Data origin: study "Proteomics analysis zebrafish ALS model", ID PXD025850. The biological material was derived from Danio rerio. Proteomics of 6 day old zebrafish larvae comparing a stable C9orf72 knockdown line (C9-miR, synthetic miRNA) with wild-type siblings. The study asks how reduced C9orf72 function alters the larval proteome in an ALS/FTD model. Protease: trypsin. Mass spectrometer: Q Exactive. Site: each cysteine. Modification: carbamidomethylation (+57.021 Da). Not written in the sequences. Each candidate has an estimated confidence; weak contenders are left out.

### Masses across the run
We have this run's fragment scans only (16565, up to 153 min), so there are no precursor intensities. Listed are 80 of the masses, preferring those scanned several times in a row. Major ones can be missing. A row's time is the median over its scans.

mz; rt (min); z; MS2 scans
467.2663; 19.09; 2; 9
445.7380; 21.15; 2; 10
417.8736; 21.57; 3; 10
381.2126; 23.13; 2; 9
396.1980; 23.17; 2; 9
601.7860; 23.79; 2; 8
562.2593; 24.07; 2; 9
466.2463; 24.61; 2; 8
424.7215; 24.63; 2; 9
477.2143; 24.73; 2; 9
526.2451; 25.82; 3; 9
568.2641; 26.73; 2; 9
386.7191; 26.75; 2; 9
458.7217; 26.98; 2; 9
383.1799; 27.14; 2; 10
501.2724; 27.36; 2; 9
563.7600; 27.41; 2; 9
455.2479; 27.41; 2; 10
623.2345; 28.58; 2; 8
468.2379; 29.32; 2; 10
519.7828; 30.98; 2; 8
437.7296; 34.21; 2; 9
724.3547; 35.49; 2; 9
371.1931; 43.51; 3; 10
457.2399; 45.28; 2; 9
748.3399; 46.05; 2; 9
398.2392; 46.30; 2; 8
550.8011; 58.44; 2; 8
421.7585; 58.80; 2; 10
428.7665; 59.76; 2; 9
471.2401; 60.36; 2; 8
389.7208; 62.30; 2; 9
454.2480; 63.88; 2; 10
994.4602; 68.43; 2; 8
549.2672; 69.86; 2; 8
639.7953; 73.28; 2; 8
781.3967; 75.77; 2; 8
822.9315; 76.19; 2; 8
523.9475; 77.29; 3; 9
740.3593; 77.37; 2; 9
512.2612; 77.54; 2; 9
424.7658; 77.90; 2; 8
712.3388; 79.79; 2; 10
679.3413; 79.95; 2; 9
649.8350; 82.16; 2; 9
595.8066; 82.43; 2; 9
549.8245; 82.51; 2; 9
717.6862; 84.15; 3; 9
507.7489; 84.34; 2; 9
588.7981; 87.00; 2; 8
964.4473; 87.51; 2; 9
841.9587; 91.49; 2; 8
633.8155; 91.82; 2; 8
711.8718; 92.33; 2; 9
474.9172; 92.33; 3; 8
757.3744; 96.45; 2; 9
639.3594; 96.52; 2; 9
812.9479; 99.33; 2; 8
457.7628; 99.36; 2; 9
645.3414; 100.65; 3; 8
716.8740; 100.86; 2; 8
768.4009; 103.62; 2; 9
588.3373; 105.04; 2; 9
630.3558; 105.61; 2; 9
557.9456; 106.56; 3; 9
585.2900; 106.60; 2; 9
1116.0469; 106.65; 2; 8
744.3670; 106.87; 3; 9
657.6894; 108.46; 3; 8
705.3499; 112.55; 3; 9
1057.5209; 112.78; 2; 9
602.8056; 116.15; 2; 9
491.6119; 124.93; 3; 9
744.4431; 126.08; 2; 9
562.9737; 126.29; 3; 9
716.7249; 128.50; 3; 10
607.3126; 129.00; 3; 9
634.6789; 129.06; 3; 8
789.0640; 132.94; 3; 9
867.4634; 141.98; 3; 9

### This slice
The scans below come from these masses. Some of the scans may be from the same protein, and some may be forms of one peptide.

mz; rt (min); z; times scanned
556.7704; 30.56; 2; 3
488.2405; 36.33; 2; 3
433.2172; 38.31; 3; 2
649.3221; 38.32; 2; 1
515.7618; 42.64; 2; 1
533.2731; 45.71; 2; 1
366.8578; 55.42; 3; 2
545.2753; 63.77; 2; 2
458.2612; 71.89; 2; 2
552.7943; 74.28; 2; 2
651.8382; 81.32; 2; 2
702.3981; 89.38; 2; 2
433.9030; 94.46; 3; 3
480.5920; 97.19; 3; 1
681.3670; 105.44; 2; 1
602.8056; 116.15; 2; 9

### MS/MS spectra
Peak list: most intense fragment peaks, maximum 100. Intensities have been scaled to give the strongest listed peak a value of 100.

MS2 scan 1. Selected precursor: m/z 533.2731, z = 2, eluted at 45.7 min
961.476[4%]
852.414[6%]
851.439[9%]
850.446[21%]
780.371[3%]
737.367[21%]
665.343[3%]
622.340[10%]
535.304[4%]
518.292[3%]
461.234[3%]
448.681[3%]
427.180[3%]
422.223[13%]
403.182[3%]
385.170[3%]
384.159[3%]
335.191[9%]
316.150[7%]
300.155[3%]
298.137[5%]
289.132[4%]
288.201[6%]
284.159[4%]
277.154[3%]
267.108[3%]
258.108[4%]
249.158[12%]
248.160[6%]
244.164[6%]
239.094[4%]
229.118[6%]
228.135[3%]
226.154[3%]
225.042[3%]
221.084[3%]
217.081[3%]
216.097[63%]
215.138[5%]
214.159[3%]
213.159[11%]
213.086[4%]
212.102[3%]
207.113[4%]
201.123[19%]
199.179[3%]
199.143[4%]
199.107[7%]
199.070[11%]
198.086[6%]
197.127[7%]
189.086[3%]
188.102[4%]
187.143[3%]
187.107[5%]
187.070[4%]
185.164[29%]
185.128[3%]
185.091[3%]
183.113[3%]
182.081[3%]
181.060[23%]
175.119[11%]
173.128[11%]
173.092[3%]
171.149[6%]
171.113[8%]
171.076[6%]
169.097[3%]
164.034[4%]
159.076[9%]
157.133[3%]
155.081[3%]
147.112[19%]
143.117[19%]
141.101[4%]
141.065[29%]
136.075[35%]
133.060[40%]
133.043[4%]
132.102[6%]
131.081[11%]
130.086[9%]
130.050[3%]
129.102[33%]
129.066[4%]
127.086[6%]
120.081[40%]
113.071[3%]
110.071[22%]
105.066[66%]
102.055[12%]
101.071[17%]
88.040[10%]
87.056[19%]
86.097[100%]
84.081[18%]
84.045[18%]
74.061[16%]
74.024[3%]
Matched peaks: 147.112 -> y1 +K | 248.160 -> y2 +T | 335.191 -> y3 +S | 422.223 -> y4 +S | 535.304 -> y5 +L | 622.340 -> y6 +S | 737.367 -> y7 +D | 850.446 -> y8 +I | 216.097 -> b2 +SQ | 129.102 -> y1-H2O | 130.086 -> y1-NH3 | 961.476 -> y9-NH3 | 198.086 -> b2-H2O | 199.070 -> b2-NH3 | 427.180 -> b4-NH3 | 188.102 -> a2 | 298.137 -> int. IDS-H2O | 316.150 -> int. IDS | 403.182 -> int. DSLS | 74.061 -> immonium T | 84.045 -> immonium Q-NH3 | 84.081 -> immonium K-NH3 | 86.097 -> immonium L/I | 88.040 -> immonium D | 101.071 -> immonium Q
Possible identities:
1. SQIDSLSSTK, very strong, 99%

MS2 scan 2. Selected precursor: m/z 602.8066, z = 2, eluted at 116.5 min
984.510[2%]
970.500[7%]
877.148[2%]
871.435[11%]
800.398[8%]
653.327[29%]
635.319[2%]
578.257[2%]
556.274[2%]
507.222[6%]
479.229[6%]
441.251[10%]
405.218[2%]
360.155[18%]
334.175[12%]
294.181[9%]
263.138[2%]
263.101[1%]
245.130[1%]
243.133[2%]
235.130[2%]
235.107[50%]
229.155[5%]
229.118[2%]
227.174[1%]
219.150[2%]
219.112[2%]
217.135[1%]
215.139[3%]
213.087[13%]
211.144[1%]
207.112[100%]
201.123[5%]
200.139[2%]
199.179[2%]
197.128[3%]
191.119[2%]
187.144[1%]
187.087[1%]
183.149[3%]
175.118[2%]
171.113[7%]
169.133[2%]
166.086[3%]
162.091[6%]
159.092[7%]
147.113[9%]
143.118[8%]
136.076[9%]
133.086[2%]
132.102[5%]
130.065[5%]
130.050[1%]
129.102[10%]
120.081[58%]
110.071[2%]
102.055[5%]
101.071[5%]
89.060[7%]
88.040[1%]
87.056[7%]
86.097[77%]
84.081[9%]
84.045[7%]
Matched peaks: 147.113 -> y1 +K | 294.181 -> y2 +F | 441.251 -> y3 +F | 556.274 -> y4 +D | 653.327 -> y5 +P | 800.398 -> y6 +F | 871.435 -> y7 +A | 970.500 -> y8 +V | 235.107 -> b2 +SF | 334.175 -> b3 +V | 405.218 -> b4 +A | 129.102 -> y1-H2O | 635.319 -> y5-H2O | 207.112 -> a2 | 143.118 -> int. VA-CO | 171.113 -> int. VA | 191.119 -> int. AF-CO | 213.087 -> int. PD | 217.135 -> int. FP-CO | 219.112 -> int. AF | 245.130 -> int. FP | 263.101 -> int. DF | 360.155 -> int. FPD | 507.222 -> int. FPDF | 84.081 -> immonium K-NH3 | 88.040 -> immonium D | 120.081 -> immonium F
Possible identities:
1. SFVAFPDFFK, very strong, 99%

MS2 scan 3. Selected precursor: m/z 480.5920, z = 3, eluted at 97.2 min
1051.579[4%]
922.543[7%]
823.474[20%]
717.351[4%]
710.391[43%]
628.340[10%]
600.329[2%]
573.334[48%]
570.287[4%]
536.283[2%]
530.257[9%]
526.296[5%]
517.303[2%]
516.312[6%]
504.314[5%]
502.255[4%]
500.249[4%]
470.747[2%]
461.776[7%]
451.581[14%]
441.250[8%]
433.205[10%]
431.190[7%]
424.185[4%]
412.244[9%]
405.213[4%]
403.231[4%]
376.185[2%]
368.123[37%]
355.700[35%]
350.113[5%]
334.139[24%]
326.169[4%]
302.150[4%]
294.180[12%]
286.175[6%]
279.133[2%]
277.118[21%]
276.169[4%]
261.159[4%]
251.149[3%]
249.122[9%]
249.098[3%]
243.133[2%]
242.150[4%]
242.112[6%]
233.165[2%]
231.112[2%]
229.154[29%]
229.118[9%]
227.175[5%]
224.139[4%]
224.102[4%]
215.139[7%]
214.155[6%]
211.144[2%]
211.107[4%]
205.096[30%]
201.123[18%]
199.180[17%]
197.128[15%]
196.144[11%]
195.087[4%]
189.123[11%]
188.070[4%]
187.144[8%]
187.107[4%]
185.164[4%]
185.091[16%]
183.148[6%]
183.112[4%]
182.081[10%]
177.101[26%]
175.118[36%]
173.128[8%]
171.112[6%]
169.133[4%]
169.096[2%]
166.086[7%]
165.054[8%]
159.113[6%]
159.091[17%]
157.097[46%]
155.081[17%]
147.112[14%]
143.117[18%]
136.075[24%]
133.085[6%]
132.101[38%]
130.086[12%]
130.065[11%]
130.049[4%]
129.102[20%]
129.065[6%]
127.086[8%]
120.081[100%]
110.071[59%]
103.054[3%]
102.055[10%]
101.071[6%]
Matched peaks: 175.118 -> y1 +R | 403.231 -> y3 +LD | 516.312 -> y4 +L | 573.334 -> y5 +G | 710.391 -> y6 +H | 355.700 -> y6(2+) | 823.474 -> y7 +I | 412.244 -> y7(2+) | 922.543 -> y8 +V | 461.776 -> y8(2+) | 1051.579 -> y9 +E | 526.296 -> y9(2+) | 628.340 -> y11(2+) +GF | 451.581 -> y12(3+) +P | 185.091 -> b2 +SP | 242.112 -> b3 +G | 224.102 -> b3-H2O | 157.097 -> a2 | 302.150 -> int. PGF | 334.139 -> int. GFE | 376.185 -> int. FEV | 431.190 -> int. PGFE | 433.205 -> int. GFEV | 530.257 -> int. PGFEV | 102.055 -> immonium E | 110.071 -> immonium H | 120.081 -> immonium F
Possible identities:
1. SPGFEVIHGLLDR, very strong, 99%

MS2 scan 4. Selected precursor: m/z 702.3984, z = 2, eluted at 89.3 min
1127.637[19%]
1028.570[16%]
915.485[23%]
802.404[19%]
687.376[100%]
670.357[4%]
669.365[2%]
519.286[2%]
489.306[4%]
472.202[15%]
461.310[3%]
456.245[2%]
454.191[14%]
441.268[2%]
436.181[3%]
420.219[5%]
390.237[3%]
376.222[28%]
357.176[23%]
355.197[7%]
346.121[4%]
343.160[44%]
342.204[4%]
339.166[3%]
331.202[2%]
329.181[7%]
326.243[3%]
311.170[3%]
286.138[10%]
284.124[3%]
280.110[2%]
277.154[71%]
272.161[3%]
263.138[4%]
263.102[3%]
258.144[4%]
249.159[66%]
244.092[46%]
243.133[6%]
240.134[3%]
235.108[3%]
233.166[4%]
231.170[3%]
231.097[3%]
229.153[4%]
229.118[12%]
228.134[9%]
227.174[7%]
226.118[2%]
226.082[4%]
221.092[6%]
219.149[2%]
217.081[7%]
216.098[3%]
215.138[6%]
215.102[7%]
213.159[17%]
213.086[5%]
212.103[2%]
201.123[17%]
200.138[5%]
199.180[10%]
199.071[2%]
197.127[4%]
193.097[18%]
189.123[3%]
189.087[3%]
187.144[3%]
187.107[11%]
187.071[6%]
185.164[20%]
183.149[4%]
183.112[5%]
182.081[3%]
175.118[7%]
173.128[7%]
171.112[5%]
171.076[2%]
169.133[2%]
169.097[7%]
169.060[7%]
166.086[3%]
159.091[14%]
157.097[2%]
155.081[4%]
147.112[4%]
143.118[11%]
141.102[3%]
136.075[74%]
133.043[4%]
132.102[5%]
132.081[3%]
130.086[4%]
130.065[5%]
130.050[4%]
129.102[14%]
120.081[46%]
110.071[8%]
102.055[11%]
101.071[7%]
Matched peaks: 175.118 -> y1 +R | 420.219 -> y4 +STG | 519.286 -> y5 +V | 687.376 -> y7 +PA | 802.404 -> y8 +D | 915.485 -> y9 +L | 1028.570 -> y10 +I | 1127.637 -> y11 +V | 277.154 -> b2 +YI | 376.222 -> b3 +V | 489.306 -> b4 +I | 669.365 -> y7-H2O | 249.159 -> a2 | 461.310 -> a4 | 141.102 -> int. PA-CO | 143.118 -> int. AV-CO | 169.097 -> int. PA | 171.076 -> int. ST-H2O | 171.112 -> int. AV | 185.164 -> int. IV-CO | 187.107 -> int. VS | 189.087 -> int. ST | 199.180 -> int. IL-CO | 201.123 -> int. LD-CO | 213.086 -> int. DP | 213.159 -> int. IV | 227.174 -> int. IL | 229.118 -> int. LD | 240.134 -> int. AVS-H2O | 258.144 -> int. AVS | 284.124 -> int. DPA | 326.243 -> int. IVI | 342.204 -> int. ILD | 355.197 -> int. PAVS | 441.268 -> int. VILD | 456.245 -> int. PAVST | 136.075 -> immonium Y
Possible identities:
1. YIVILDPAVSTGR, very strong, 99%

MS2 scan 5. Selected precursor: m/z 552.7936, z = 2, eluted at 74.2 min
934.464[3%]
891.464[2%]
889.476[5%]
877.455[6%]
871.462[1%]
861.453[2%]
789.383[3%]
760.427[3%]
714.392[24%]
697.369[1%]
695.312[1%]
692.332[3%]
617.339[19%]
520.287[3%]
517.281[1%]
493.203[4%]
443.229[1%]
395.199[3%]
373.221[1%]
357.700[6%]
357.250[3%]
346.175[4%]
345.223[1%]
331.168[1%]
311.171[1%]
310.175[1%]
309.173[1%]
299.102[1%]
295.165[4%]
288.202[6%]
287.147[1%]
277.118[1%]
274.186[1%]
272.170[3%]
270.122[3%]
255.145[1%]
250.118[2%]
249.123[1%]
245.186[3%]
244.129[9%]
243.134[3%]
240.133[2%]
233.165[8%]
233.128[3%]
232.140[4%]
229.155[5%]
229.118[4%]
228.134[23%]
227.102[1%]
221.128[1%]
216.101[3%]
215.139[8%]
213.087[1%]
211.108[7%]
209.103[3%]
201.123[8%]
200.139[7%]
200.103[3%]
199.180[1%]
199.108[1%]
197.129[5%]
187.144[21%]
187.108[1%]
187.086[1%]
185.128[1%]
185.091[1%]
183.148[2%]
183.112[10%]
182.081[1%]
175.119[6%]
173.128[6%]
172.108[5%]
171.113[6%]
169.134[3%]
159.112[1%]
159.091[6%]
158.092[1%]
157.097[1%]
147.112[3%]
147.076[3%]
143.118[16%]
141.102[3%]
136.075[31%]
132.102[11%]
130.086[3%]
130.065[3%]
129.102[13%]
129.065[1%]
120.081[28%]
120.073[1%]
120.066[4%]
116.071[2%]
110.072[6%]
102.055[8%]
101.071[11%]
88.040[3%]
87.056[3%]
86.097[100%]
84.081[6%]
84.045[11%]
Matched peaks: 175.119 -> y1 +R | 272.170 -> y2 +P | 373.221 -> y3 +T | 520.287 -> y4 +F | 617.339 -> y5 +P | 309.173 -> y5(2+) | 714.392 -> y6 +P | 357.700 -> y6(2+) | 877.455 -> y7 +Y | 228.134 -> b2 +LN | 158.092 -> y1-NH3 | 255.145 -> y2-NH3 | 697.369 -> y6-NH3 | 211.108 -> b2-NH3 | 200.139 -> a2 | 171.113 -> int. TP-CO | 199.108 -> int. TP | 221.128 -> int. FT-CO | 249.123 -> int. FT | 346.175 -> int. PFT | 443.229 -> int. PPFT | 86.097 -> immonium L/I | 87.056 -> immonium N | 120.081 -> immonium F | 136.075 -> immonium Y
Possible identities:
1. LNYPPFTPR, very strong, 99%

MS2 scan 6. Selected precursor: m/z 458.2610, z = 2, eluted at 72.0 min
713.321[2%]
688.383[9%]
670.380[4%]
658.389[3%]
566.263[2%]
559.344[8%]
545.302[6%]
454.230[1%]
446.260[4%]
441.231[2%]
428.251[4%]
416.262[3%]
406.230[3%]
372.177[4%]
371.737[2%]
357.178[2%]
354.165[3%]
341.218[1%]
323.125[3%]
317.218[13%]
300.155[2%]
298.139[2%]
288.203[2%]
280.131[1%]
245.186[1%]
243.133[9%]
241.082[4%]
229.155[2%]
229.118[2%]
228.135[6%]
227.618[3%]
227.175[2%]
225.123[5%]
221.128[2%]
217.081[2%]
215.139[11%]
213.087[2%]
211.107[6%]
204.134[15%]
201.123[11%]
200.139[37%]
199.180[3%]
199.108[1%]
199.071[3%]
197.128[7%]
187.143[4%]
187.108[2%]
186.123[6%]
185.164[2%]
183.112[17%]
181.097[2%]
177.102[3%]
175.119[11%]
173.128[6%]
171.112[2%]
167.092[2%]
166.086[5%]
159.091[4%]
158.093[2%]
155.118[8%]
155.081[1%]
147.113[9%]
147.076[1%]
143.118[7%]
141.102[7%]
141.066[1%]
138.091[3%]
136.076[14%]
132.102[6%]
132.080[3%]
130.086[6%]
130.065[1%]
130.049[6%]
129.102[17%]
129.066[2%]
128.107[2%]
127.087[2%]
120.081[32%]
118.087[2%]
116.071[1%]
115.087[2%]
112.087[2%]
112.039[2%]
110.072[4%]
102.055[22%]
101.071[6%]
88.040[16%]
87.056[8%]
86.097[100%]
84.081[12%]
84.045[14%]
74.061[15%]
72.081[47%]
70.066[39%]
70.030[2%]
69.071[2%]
Matched peaks: 147.113 -> y1 +K | 204.134 -> y2 +G | 317.218 -> y3 +L | 446.260 -> y4 +E | 559.344 -> y5 +L | 688.383 -> y6 +E | 228.135 -> b2 +NL | 357.178 -> b3 +E | 129.102 -> y1-H2O | 130.086 -> y1-NH3 | 186.123 -> y2-H2O | 187.108 -> y2-NH3 | 428.251 -> y4-H2O | 670.380 -> y6-H2O | 211.107 -> b2-NH3 | 87.056 -> a1 | 200.139 -> a2 | 300.155 -> int. ELG | 354.165 -> int. ELE-H2O | 372.177 -> int. ELE | 84.045 -> immonium E-H2O | 84.081 -> immonium K-NH3 | 86.097 -> immonium L/I | 102.055 -> immonium E
Possible identities:
1. NLELELGK, very strong, 99%

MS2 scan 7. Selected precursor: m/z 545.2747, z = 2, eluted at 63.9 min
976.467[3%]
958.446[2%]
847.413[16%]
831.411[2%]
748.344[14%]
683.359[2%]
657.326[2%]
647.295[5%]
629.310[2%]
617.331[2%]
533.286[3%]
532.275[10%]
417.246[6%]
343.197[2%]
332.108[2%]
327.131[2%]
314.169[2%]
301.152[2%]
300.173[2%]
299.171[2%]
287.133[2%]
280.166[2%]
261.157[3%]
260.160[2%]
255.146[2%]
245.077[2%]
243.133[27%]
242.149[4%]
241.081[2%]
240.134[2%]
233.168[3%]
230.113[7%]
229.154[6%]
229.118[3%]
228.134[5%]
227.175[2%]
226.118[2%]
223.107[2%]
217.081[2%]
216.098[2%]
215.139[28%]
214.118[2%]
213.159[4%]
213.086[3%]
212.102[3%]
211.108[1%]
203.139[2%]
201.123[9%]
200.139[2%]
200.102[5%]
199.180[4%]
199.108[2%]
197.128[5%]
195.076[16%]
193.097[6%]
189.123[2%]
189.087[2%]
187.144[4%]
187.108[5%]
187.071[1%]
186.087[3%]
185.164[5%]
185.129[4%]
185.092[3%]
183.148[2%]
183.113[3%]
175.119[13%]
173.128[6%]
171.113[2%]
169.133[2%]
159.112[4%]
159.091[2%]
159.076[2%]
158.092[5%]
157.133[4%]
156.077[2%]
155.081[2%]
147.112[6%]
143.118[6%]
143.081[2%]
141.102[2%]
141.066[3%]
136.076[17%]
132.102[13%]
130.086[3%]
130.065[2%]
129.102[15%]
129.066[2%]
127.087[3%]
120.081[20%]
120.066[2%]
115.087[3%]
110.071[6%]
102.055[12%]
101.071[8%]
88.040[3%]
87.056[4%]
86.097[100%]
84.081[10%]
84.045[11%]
Matched peaks: 175.119 -> y1 +R | 417.246 -> y3 +LE | 532.275 -> y4 +D | 647.295 -> y5 +D | 748.344 -> y6 +T | 847.413 -> y7 +V | 976.467 -> y8 +E | 243.133 -> b2 +LE | 158.092 -> y1-NH3 | 287.133 -> y2-NH3 | 958.446 -> y8-H2O | 215.139 -> a2 | 332.108 -> int. TDD | 84.045 -> immonium E-H2O | 86.097 -> immonium L/I | 88.040 -> immonium D | 102.055 -> immonium E
Possible identities:
1. LEVTDDLER, very strong, 99%

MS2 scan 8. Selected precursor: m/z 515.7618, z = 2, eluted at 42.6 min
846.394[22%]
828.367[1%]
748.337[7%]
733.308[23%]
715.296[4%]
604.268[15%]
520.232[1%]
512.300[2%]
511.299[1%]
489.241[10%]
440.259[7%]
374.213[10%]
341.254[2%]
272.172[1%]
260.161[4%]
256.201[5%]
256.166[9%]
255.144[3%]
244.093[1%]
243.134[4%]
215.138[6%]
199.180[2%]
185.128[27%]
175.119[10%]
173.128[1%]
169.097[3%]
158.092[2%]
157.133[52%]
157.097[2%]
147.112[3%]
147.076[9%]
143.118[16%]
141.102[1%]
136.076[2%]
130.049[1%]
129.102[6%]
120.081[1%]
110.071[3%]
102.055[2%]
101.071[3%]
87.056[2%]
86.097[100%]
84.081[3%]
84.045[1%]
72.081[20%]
Matched peaks: 175.119 -> y1 +R | 374.213 -> y3 +QA | 489.241 -> y4 +D | 604.268 -> y5 +D | 733.308 -> y6 +E | 846.394 -> y7 +I | 185.128 -> b2 +AI | 158.092 -> y1-NH3 | 715.296 -> y6-H2O | 157.133 -> a2 | 215.138 -> int. IE-CO | 243.134 -> int. IE | 244.093 -> int. DQ | 84.045 -> immonium E-H2O | 86.097 -> immonium L/I | 101.071 -> immonium Q | 102.055 -> immonium E
Possible identities:
1. AIIEDDQAR, very strong, 99%

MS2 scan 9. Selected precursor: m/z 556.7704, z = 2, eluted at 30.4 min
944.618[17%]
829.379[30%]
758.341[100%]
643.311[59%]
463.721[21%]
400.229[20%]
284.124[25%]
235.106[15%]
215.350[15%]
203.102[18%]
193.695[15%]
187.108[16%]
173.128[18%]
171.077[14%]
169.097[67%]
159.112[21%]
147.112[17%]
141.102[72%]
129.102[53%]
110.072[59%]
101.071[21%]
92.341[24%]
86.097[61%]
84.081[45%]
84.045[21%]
Matched peaks: 400.229 -> y3 +PQR | 643.311 -> y6 +GGE | 758.341 -> y7 +D | 829.379 -> y8 +A | 463.721 -> y9(2+) +P | 187.108 -> b2 +VS | 169.097 -> b2-H2O | 159.112 -> a2 | 284.124 -> int. PAD | 84.045 -> immonium E-H2O | 101.071 -> immonium Q
Possible identities:
1. VSPADGGEPQR, very strong, 99%

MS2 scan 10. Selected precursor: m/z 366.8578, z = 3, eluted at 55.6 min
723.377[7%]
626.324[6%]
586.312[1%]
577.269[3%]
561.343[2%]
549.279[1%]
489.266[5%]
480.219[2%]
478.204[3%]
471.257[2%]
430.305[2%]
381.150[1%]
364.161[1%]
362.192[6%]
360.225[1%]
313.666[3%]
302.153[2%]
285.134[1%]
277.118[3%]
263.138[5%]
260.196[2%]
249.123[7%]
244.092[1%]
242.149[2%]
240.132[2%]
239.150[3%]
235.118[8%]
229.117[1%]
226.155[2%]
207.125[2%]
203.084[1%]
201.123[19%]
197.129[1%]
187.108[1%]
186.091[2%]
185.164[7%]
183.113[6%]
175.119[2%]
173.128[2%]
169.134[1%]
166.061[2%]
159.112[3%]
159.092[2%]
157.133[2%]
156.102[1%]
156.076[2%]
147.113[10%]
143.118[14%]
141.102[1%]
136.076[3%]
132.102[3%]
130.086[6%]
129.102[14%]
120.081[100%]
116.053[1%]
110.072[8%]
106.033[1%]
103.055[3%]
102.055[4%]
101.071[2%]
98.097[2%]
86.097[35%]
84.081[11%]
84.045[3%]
Matched peaks: 147.113 -> y1 +K | 360.225 -> y3 +NV | 489.266 -> y4 +E | 626.324 -> y5 +H | 313.666 -> y5(2+) | 723.377 -> y6 +P | 362.192 -> y6(2+) | 277.118 -> b2 +FE | 129.102 -> y1-H2O | 130.086 -> y1-NH3 | 471.257 -> y4-H2O | 249.123 -> a2 | 169.134 -> int. VP-CO | 197.129 -> int. VP | 201.123 -> int. EV-CO | 207.125 -> int. PH-CO | 229.117 -> int. EV | 235.118 -> int. PH | 244.092 -> int. EN | 364.161 -> int. PHE | 381.150 -> int. HEN | 478.204 -> int. PHEN | 480.219 -> int. HENV | 577.269 -> int. PHENV | 84.045 -> immonium E-H2O | 84.081 -> immonium K-NH3 | 102.055 -> immonium E | 110.072 -> immonium H | 120.081 -> immonium F
Possible identities:
1. FEVPHENVK, very strong, 99%

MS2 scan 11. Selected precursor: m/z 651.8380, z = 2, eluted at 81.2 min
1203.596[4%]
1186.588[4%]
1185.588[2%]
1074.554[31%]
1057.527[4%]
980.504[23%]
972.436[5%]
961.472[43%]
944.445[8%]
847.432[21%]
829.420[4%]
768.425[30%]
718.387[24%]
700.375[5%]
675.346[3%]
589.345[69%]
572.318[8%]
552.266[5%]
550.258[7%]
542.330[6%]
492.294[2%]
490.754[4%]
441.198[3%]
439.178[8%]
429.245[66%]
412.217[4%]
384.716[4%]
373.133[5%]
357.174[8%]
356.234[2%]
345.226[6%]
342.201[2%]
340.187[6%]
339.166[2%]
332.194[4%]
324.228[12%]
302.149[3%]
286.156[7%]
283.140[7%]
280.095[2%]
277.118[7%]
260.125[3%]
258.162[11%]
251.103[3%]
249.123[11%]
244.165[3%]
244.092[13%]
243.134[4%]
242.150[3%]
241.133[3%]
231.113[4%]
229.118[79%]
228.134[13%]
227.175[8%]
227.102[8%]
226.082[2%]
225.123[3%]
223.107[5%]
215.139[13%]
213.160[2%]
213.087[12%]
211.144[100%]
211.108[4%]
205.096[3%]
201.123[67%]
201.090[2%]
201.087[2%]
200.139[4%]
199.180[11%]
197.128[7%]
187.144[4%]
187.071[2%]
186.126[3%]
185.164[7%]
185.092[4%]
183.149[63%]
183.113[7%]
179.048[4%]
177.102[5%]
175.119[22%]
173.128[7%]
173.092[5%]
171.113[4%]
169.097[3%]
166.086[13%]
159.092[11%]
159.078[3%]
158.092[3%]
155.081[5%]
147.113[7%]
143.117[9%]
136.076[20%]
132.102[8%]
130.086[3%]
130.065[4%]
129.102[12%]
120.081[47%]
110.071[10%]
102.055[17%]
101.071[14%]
Matched peaks: 175.119 -> y1 +R | 345.226 -> y3 +GI | 492.294 -> y4 +F | 589.345 -> y5 +P | 718.387 -> y6 +E | 847.432 -> y7 +E | 961.472 -> y8 +N | 1074.554 -> y9 +I | 1203.596 -> y10 +E | 229.118 -> b2 +VE | 342.201 -> b3 +I | 158.092 -> y1-NH3 | 572.318 -> y5-NH3 | 700.375 -> y6-H2O | 829.420 -> y7-H2O | 944.445 -> y8-NH3 | 1057.527 -> y9-NH3 | 1185.588 -> y10-H2O | 211.108 -> b2-H2O | 201.123 -> a2 | 302.149 -> int. PFG | 339.166 -> int. EIN-H2O | 357.174 -> int. EIN | 373.133 -> int. NEE | 102.055 -> immonium E | 120.081 -> immonium F
Possible identities:
1. VEINEEPFGIR, very strong, 99%

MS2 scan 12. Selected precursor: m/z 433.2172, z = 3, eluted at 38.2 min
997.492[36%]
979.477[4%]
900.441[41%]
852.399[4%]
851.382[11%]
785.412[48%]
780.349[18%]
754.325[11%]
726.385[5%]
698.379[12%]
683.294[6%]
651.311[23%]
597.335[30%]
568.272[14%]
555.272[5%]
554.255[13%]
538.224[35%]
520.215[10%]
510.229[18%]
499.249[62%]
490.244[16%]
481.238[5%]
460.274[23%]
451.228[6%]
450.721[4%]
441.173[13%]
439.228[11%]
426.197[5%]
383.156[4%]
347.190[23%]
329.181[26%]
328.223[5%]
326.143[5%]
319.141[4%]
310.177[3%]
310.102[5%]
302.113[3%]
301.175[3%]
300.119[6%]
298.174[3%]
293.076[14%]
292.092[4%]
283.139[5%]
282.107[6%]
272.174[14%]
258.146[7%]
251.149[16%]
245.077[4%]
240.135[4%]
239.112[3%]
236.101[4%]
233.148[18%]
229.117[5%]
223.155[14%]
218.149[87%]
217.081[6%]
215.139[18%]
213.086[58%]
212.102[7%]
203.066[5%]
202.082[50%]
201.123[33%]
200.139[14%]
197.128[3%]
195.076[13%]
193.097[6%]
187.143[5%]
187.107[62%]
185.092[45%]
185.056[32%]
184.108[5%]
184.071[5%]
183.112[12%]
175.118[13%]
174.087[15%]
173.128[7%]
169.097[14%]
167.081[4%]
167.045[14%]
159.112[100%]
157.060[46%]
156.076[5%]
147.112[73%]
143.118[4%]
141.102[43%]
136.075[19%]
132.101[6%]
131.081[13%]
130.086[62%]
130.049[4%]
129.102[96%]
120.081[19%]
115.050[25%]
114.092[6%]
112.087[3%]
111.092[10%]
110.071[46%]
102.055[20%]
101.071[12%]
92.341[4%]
Matched peaks: 147.112 -> y1 +K | 218.149 -> y2 +A | 347.190 -> y3 +E | 460.274 -> y4 +I | 597.335 -> y5 +H | 698.379 -> y6 +T | 785.412 -> y7 +S | 900.441 -> y8 +D | 450.721 -> y8(2+) | 997.492 -> y9 +P | 499.249 -> y9(2+) | 187.107 -> b2 +VS | 129.102 -> y1-H2O | 130.086 -> y1-NH3 | 200.139 -> y2-H2O | 201.123 -> y2-NH3 | 329.181 -> y3-H2O | 979.477 -> y9-H2O | 490.244 -> y9-H2O(2+) | 169.097 -> b2-H2O | 283.139 -> b3-H2O | 683.294 -> b7-H2O | 159.112 -> a2 | 174.087 -> int. SN-CO | 184.071 -> int. SN-H2O | 184.108 -> int. NP-CO | 185.056 -> int. DS-H2O | 185.092 -> int. PD-CO | 202.082 -> int. SN | 203.066 -> int. DS | 212.102 -> int. NP | 213.086 -> int. PD | 223.155 -> int. HI-CO | 239.112 -> int. TH | 251.149 -> int. HI | 282.107 -> int. PDS-H2O | 300.119 -> int. PDS | 326.143 -> int. STH | 439.228 -> int. STHI | 441.173 -> int. DSTH | 451.228 -> int. HIEA | 481.238 -> int. THIE | 538.224 -> int. PDSTH | 651.311 -> int. PDSTHI | 102.055 -> immonium E | 110.071 -> immonium H
Possible identities:
1. VSNPDSTHIEAK, very strong, 99%

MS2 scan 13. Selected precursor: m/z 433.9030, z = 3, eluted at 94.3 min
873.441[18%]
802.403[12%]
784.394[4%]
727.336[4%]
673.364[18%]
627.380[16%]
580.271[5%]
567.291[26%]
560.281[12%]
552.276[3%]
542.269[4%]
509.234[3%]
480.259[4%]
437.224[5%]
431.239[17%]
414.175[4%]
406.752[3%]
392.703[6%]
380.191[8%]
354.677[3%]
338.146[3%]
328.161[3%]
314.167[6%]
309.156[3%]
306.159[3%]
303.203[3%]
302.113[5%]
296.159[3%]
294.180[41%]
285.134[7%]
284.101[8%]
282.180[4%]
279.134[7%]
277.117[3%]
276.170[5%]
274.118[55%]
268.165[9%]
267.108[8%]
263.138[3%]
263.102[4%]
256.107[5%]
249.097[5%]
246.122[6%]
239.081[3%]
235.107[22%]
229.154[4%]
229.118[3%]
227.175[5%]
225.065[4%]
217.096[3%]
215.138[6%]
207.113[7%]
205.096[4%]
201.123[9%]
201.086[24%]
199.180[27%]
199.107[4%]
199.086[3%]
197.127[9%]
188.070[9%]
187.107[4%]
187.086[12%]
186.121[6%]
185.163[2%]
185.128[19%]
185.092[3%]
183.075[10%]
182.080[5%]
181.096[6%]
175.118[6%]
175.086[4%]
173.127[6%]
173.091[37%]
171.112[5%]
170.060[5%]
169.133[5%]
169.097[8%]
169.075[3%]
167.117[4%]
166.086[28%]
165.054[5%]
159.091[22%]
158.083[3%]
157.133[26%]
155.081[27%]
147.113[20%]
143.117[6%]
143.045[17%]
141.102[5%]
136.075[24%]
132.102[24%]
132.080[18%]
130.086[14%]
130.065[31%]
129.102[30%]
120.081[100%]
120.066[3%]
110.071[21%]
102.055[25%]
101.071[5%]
Matched peaks: 147.113 -> y1 +K | 294.180 -> y2 +F | 431.239 -> y3 +H | 560.281 -> y4 +E | 673.364 -> y5 +I | 802.403 -> y6 +E | 873.441 -> y7 +A | 437.224 -> y7(2+) | 201.086 -> b2 +EA | 314.167 -> b3 +I | 129.102 -> y1-H2O | 130.086 -> y1-NH3 | 276.170 -> y2-H2O | 542.269 -> y4-H2O | 784.394 -> y6-H2O | 392.703 -> y6-H2O(2+) | 183.075 -> b2-H2O | 296.159 -> b3-H2O | 102.055 -> a1 | 173.091 -> a2 | 380.191 -> int. IEH | 414.175 -> int. EHF | 509.234 -> int. EIEH | 110.071 -> immonium H | 120.081 -> immonium F
Possible identities:
1. EAIIAEIEHFK, very strong, 99%

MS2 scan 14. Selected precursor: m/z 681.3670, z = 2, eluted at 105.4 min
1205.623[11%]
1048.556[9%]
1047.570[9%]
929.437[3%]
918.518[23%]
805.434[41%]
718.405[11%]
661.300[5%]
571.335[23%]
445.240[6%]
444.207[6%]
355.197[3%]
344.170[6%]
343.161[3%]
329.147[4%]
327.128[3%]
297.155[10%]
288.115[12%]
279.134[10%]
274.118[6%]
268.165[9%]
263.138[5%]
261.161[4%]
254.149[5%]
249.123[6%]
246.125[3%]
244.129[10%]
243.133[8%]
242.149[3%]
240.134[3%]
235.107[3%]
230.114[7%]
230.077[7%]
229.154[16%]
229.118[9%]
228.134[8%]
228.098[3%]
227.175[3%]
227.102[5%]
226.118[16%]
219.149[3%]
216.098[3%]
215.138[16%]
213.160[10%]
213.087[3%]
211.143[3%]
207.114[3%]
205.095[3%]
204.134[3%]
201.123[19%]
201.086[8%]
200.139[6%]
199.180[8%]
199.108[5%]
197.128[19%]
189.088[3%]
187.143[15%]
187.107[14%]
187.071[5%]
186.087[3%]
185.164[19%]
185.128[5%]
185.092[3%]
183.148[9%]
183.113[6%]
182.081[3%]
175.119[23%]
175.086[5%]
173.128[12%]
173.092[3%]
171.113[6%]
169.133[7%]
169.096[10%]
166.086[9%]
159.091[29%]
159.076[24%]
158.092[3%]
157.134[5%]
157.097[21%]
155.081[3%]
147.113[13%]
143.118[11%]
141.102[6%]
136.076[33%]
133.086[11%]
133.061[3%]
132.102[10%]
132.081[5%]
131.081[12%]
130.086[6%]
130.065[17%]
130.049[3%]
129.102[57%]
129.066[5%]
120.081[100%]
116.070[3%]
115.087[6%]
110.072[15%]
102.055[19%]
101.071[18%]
Matched peaks: 175.119 -> y1 +R | 571.335 -> y4 +PIW | 718.405 -> y5 +F | 805.434 -> y6 +S | 918.518 -> y7 +I | 1047.570 -> y8 +E | 1205.623 -> y10 +SA | 157.097 -> b2 +GV | 244.129 -> b3 +S | 444.207 -> b5 +AE | 158.092 -> y1-NH3 | 344.170 -> y2-NH3 | 226.118 -> b3-H2O | 297.155 -> b4-H2O | 129.102 -> a2 | 102.055 -> immonium E | 120.081 -> immonium F | 159.091 -> immonium W
Possible identities:
1. GVSAEISFPIWR, very strong, 99%

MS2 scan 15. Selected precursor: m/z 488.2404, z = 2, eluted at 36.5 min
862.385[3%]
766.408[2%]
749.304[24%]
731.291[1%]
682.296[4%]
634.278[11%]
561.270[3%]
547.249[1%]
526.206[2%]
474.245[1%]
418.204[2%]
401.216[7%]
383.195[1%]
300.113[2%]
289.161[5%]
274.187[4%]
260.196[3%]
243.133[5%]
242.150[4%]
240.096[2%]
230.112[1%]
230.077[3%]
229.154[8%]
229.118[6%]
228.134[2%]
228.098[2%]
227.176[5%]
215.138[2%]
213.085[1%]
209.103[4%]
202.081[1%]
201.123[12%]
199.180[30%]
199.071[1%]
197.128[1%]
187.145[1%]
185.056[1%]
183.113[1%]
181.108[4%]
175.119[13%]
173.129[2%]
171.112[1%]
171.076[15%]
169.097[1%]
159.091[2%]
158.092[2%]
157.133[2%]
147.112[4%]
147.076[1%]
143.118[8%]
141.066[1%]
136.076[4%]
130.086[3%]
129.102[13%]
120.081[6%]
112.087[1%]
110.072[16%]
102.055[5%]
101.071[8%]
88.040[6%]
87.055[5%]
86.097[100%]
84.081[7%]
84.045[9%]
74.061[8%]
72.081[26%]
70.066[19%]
Matched peaks: 175.119 -> y1 +R | 289.161 -> y2 +N | 418.204 -> y3 +E | 547.249 -> y4 +E | 634.278 -> y5 +S | 749.304 -> y6 +D | 862.385 -> y7 +L | 227.176 -> b2 +LL | 158.092 -> y1-NH3 | 731.291 -> y6-H2O | 199.180 -> a2 | 201.123 -> int. LD-CO | 229.118 -> int. LD | 84.045 -> immonium E-H2O | 86.097 -> immonium L/I | 87.055 -> immonium N | 88.040 -> immonium D | 102.055 -> immonium E | 112.087 -> immonium R-NH3
Possible identities:
1. LLDSEENR, very strong, 99%

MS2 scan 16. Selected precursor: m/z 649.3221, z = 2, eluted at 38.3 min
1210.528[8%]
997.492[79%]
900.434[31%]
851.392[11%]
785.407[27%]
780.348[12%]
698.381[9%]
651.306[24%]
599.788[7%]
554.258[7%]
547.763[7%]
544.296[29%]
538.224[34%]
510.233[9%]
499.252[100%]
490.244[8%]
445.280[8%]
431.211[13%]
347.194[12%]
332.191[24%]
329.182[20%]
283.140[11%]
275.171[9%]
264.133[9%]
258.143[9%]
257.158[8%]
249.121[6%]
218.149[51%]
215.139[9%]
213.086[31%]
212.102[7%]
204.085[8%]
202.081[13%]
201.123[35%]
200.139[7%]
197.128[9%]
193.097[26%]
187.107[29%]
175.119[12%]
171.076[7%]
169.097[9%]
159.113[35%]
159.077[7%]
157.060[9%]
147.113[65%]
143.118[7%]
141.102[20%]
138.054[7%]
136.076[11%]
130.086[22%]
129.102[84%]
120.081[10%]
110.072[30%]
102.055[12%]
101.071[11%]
Same neutral mass as scan 12, in a different charge state and at about the same time. The peaks in common include that scan's y1, y2, y3, y6, y7, y8, y9 and y9(2+).
Matched peaks: 147.113 -> y1 +K | 218.149 -> y2 +A | 347.194 -> y3 +E | 698.381 -> y6 +THI | 785.407 -> y7 +S | 900.434 -> y8 +D | 997.492 -> y9 +P | 499.252 -> y9(2+) | 599.788 -> y11(2+) +SN | 187.107 -> b2 +VS | 129.102 -> y1-H2O | 130.086 -> y1-NH3 | 200.139 -> y2-H2O | 201.123 -> y2-NH3 | 329.182 -> y3-H2O | 490.244 -> y9-H2O(2+) | 547.763 -> y10-NH3(2+) | 169.097 -> b2-H2O | 283.140 -> b3-H2O | 159.113 -> a2 | 202.081 -> int. SN | 212.102 -> int. NP | 213.086 -> int. PD | 538.224 -> int. PDSTH | 651.306 -> int. PDSTHI | 102.055 -> immonium E | 110.072 -> immonium H
Possible identities:
1. VSNPDSTHIEAK, very strong, 99%

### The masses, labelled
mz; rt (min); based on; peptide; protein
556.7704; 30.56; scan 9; VSPADGGEPQR; farsb
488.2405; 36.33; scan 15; LLDSEENR; si:dkey-183i3.5
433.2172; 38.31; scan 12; VSNPDSTHIEAK; Sucrase-isomaltase, intestinal (A0AC58HWA7)
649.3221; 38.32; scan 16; VSNPDSTHIEAK; Sucrase-isomaltase, intestinal (A0AC58HWA7)
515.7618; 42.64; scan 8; AIIEDDQAR; si:dkey-183i3.5
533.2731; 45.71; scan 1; SQIDSLSSTK; si:dkey-183i3.5
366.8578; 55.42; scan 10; FEVPHENVK; Sucrase-isomaltase, intestinal (A0AC58HWA7)
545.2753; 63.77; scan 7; LEVTDDLER; ppm1aa
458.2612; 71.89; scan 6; NLELELGK; Sucrase-isomaltase, intestinal (A0AC58HWA7)
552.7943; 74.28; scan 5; LNYPPFTPR; Sucrase-isomaltase, intestinal (A0AC58HWA7)
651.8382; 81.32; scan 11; VEINEEPFGIR; Sucrase-isomaltase, intestinal (A0AC58HWA7)
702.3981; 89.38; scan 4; YIVILDPAVSTGR; Sucrase-isomaltase, intestinal (A0AC58HWA7)
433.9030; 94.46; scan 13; EAIIAEIEHFK; si:dkey-183i3.5
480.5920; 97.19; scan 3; SPGFEVIHGLLDR; farsb
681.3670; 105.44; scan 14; GVSAEISFPIWR; samm50a
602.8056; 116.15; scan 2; SFVAFPDFFK; Sucrase-isomaltase, intestinal (A0AC58HWA7)

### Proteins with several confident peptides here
- Scans 1, 8, 13 and 15: 4 peptides of Uncharacterized protein LOC566445 (si:dkey-183i3.5, A0AB13A9X0). These scans cover residues 219-248 and 468-475 of its 589 residues.
- Scans 2, 4, 5, 6, 10, 11, 12 and 16: 7 peptides of Sucrase-isomaltase, intestinal (si, A0AC58HWA7). These scans cover residues 106-117, 158-166, 410-422, 512-520, 906-913, 1043-1053 and 1340-1349 of its 1809 residues.
- Scans 3 and 9: 2 peptides of Phenylalanine--tRNA ligase beta subunit (farsb, Q5RKM6). These scans cover residues 99-109 and 507-519 of its 590 residues.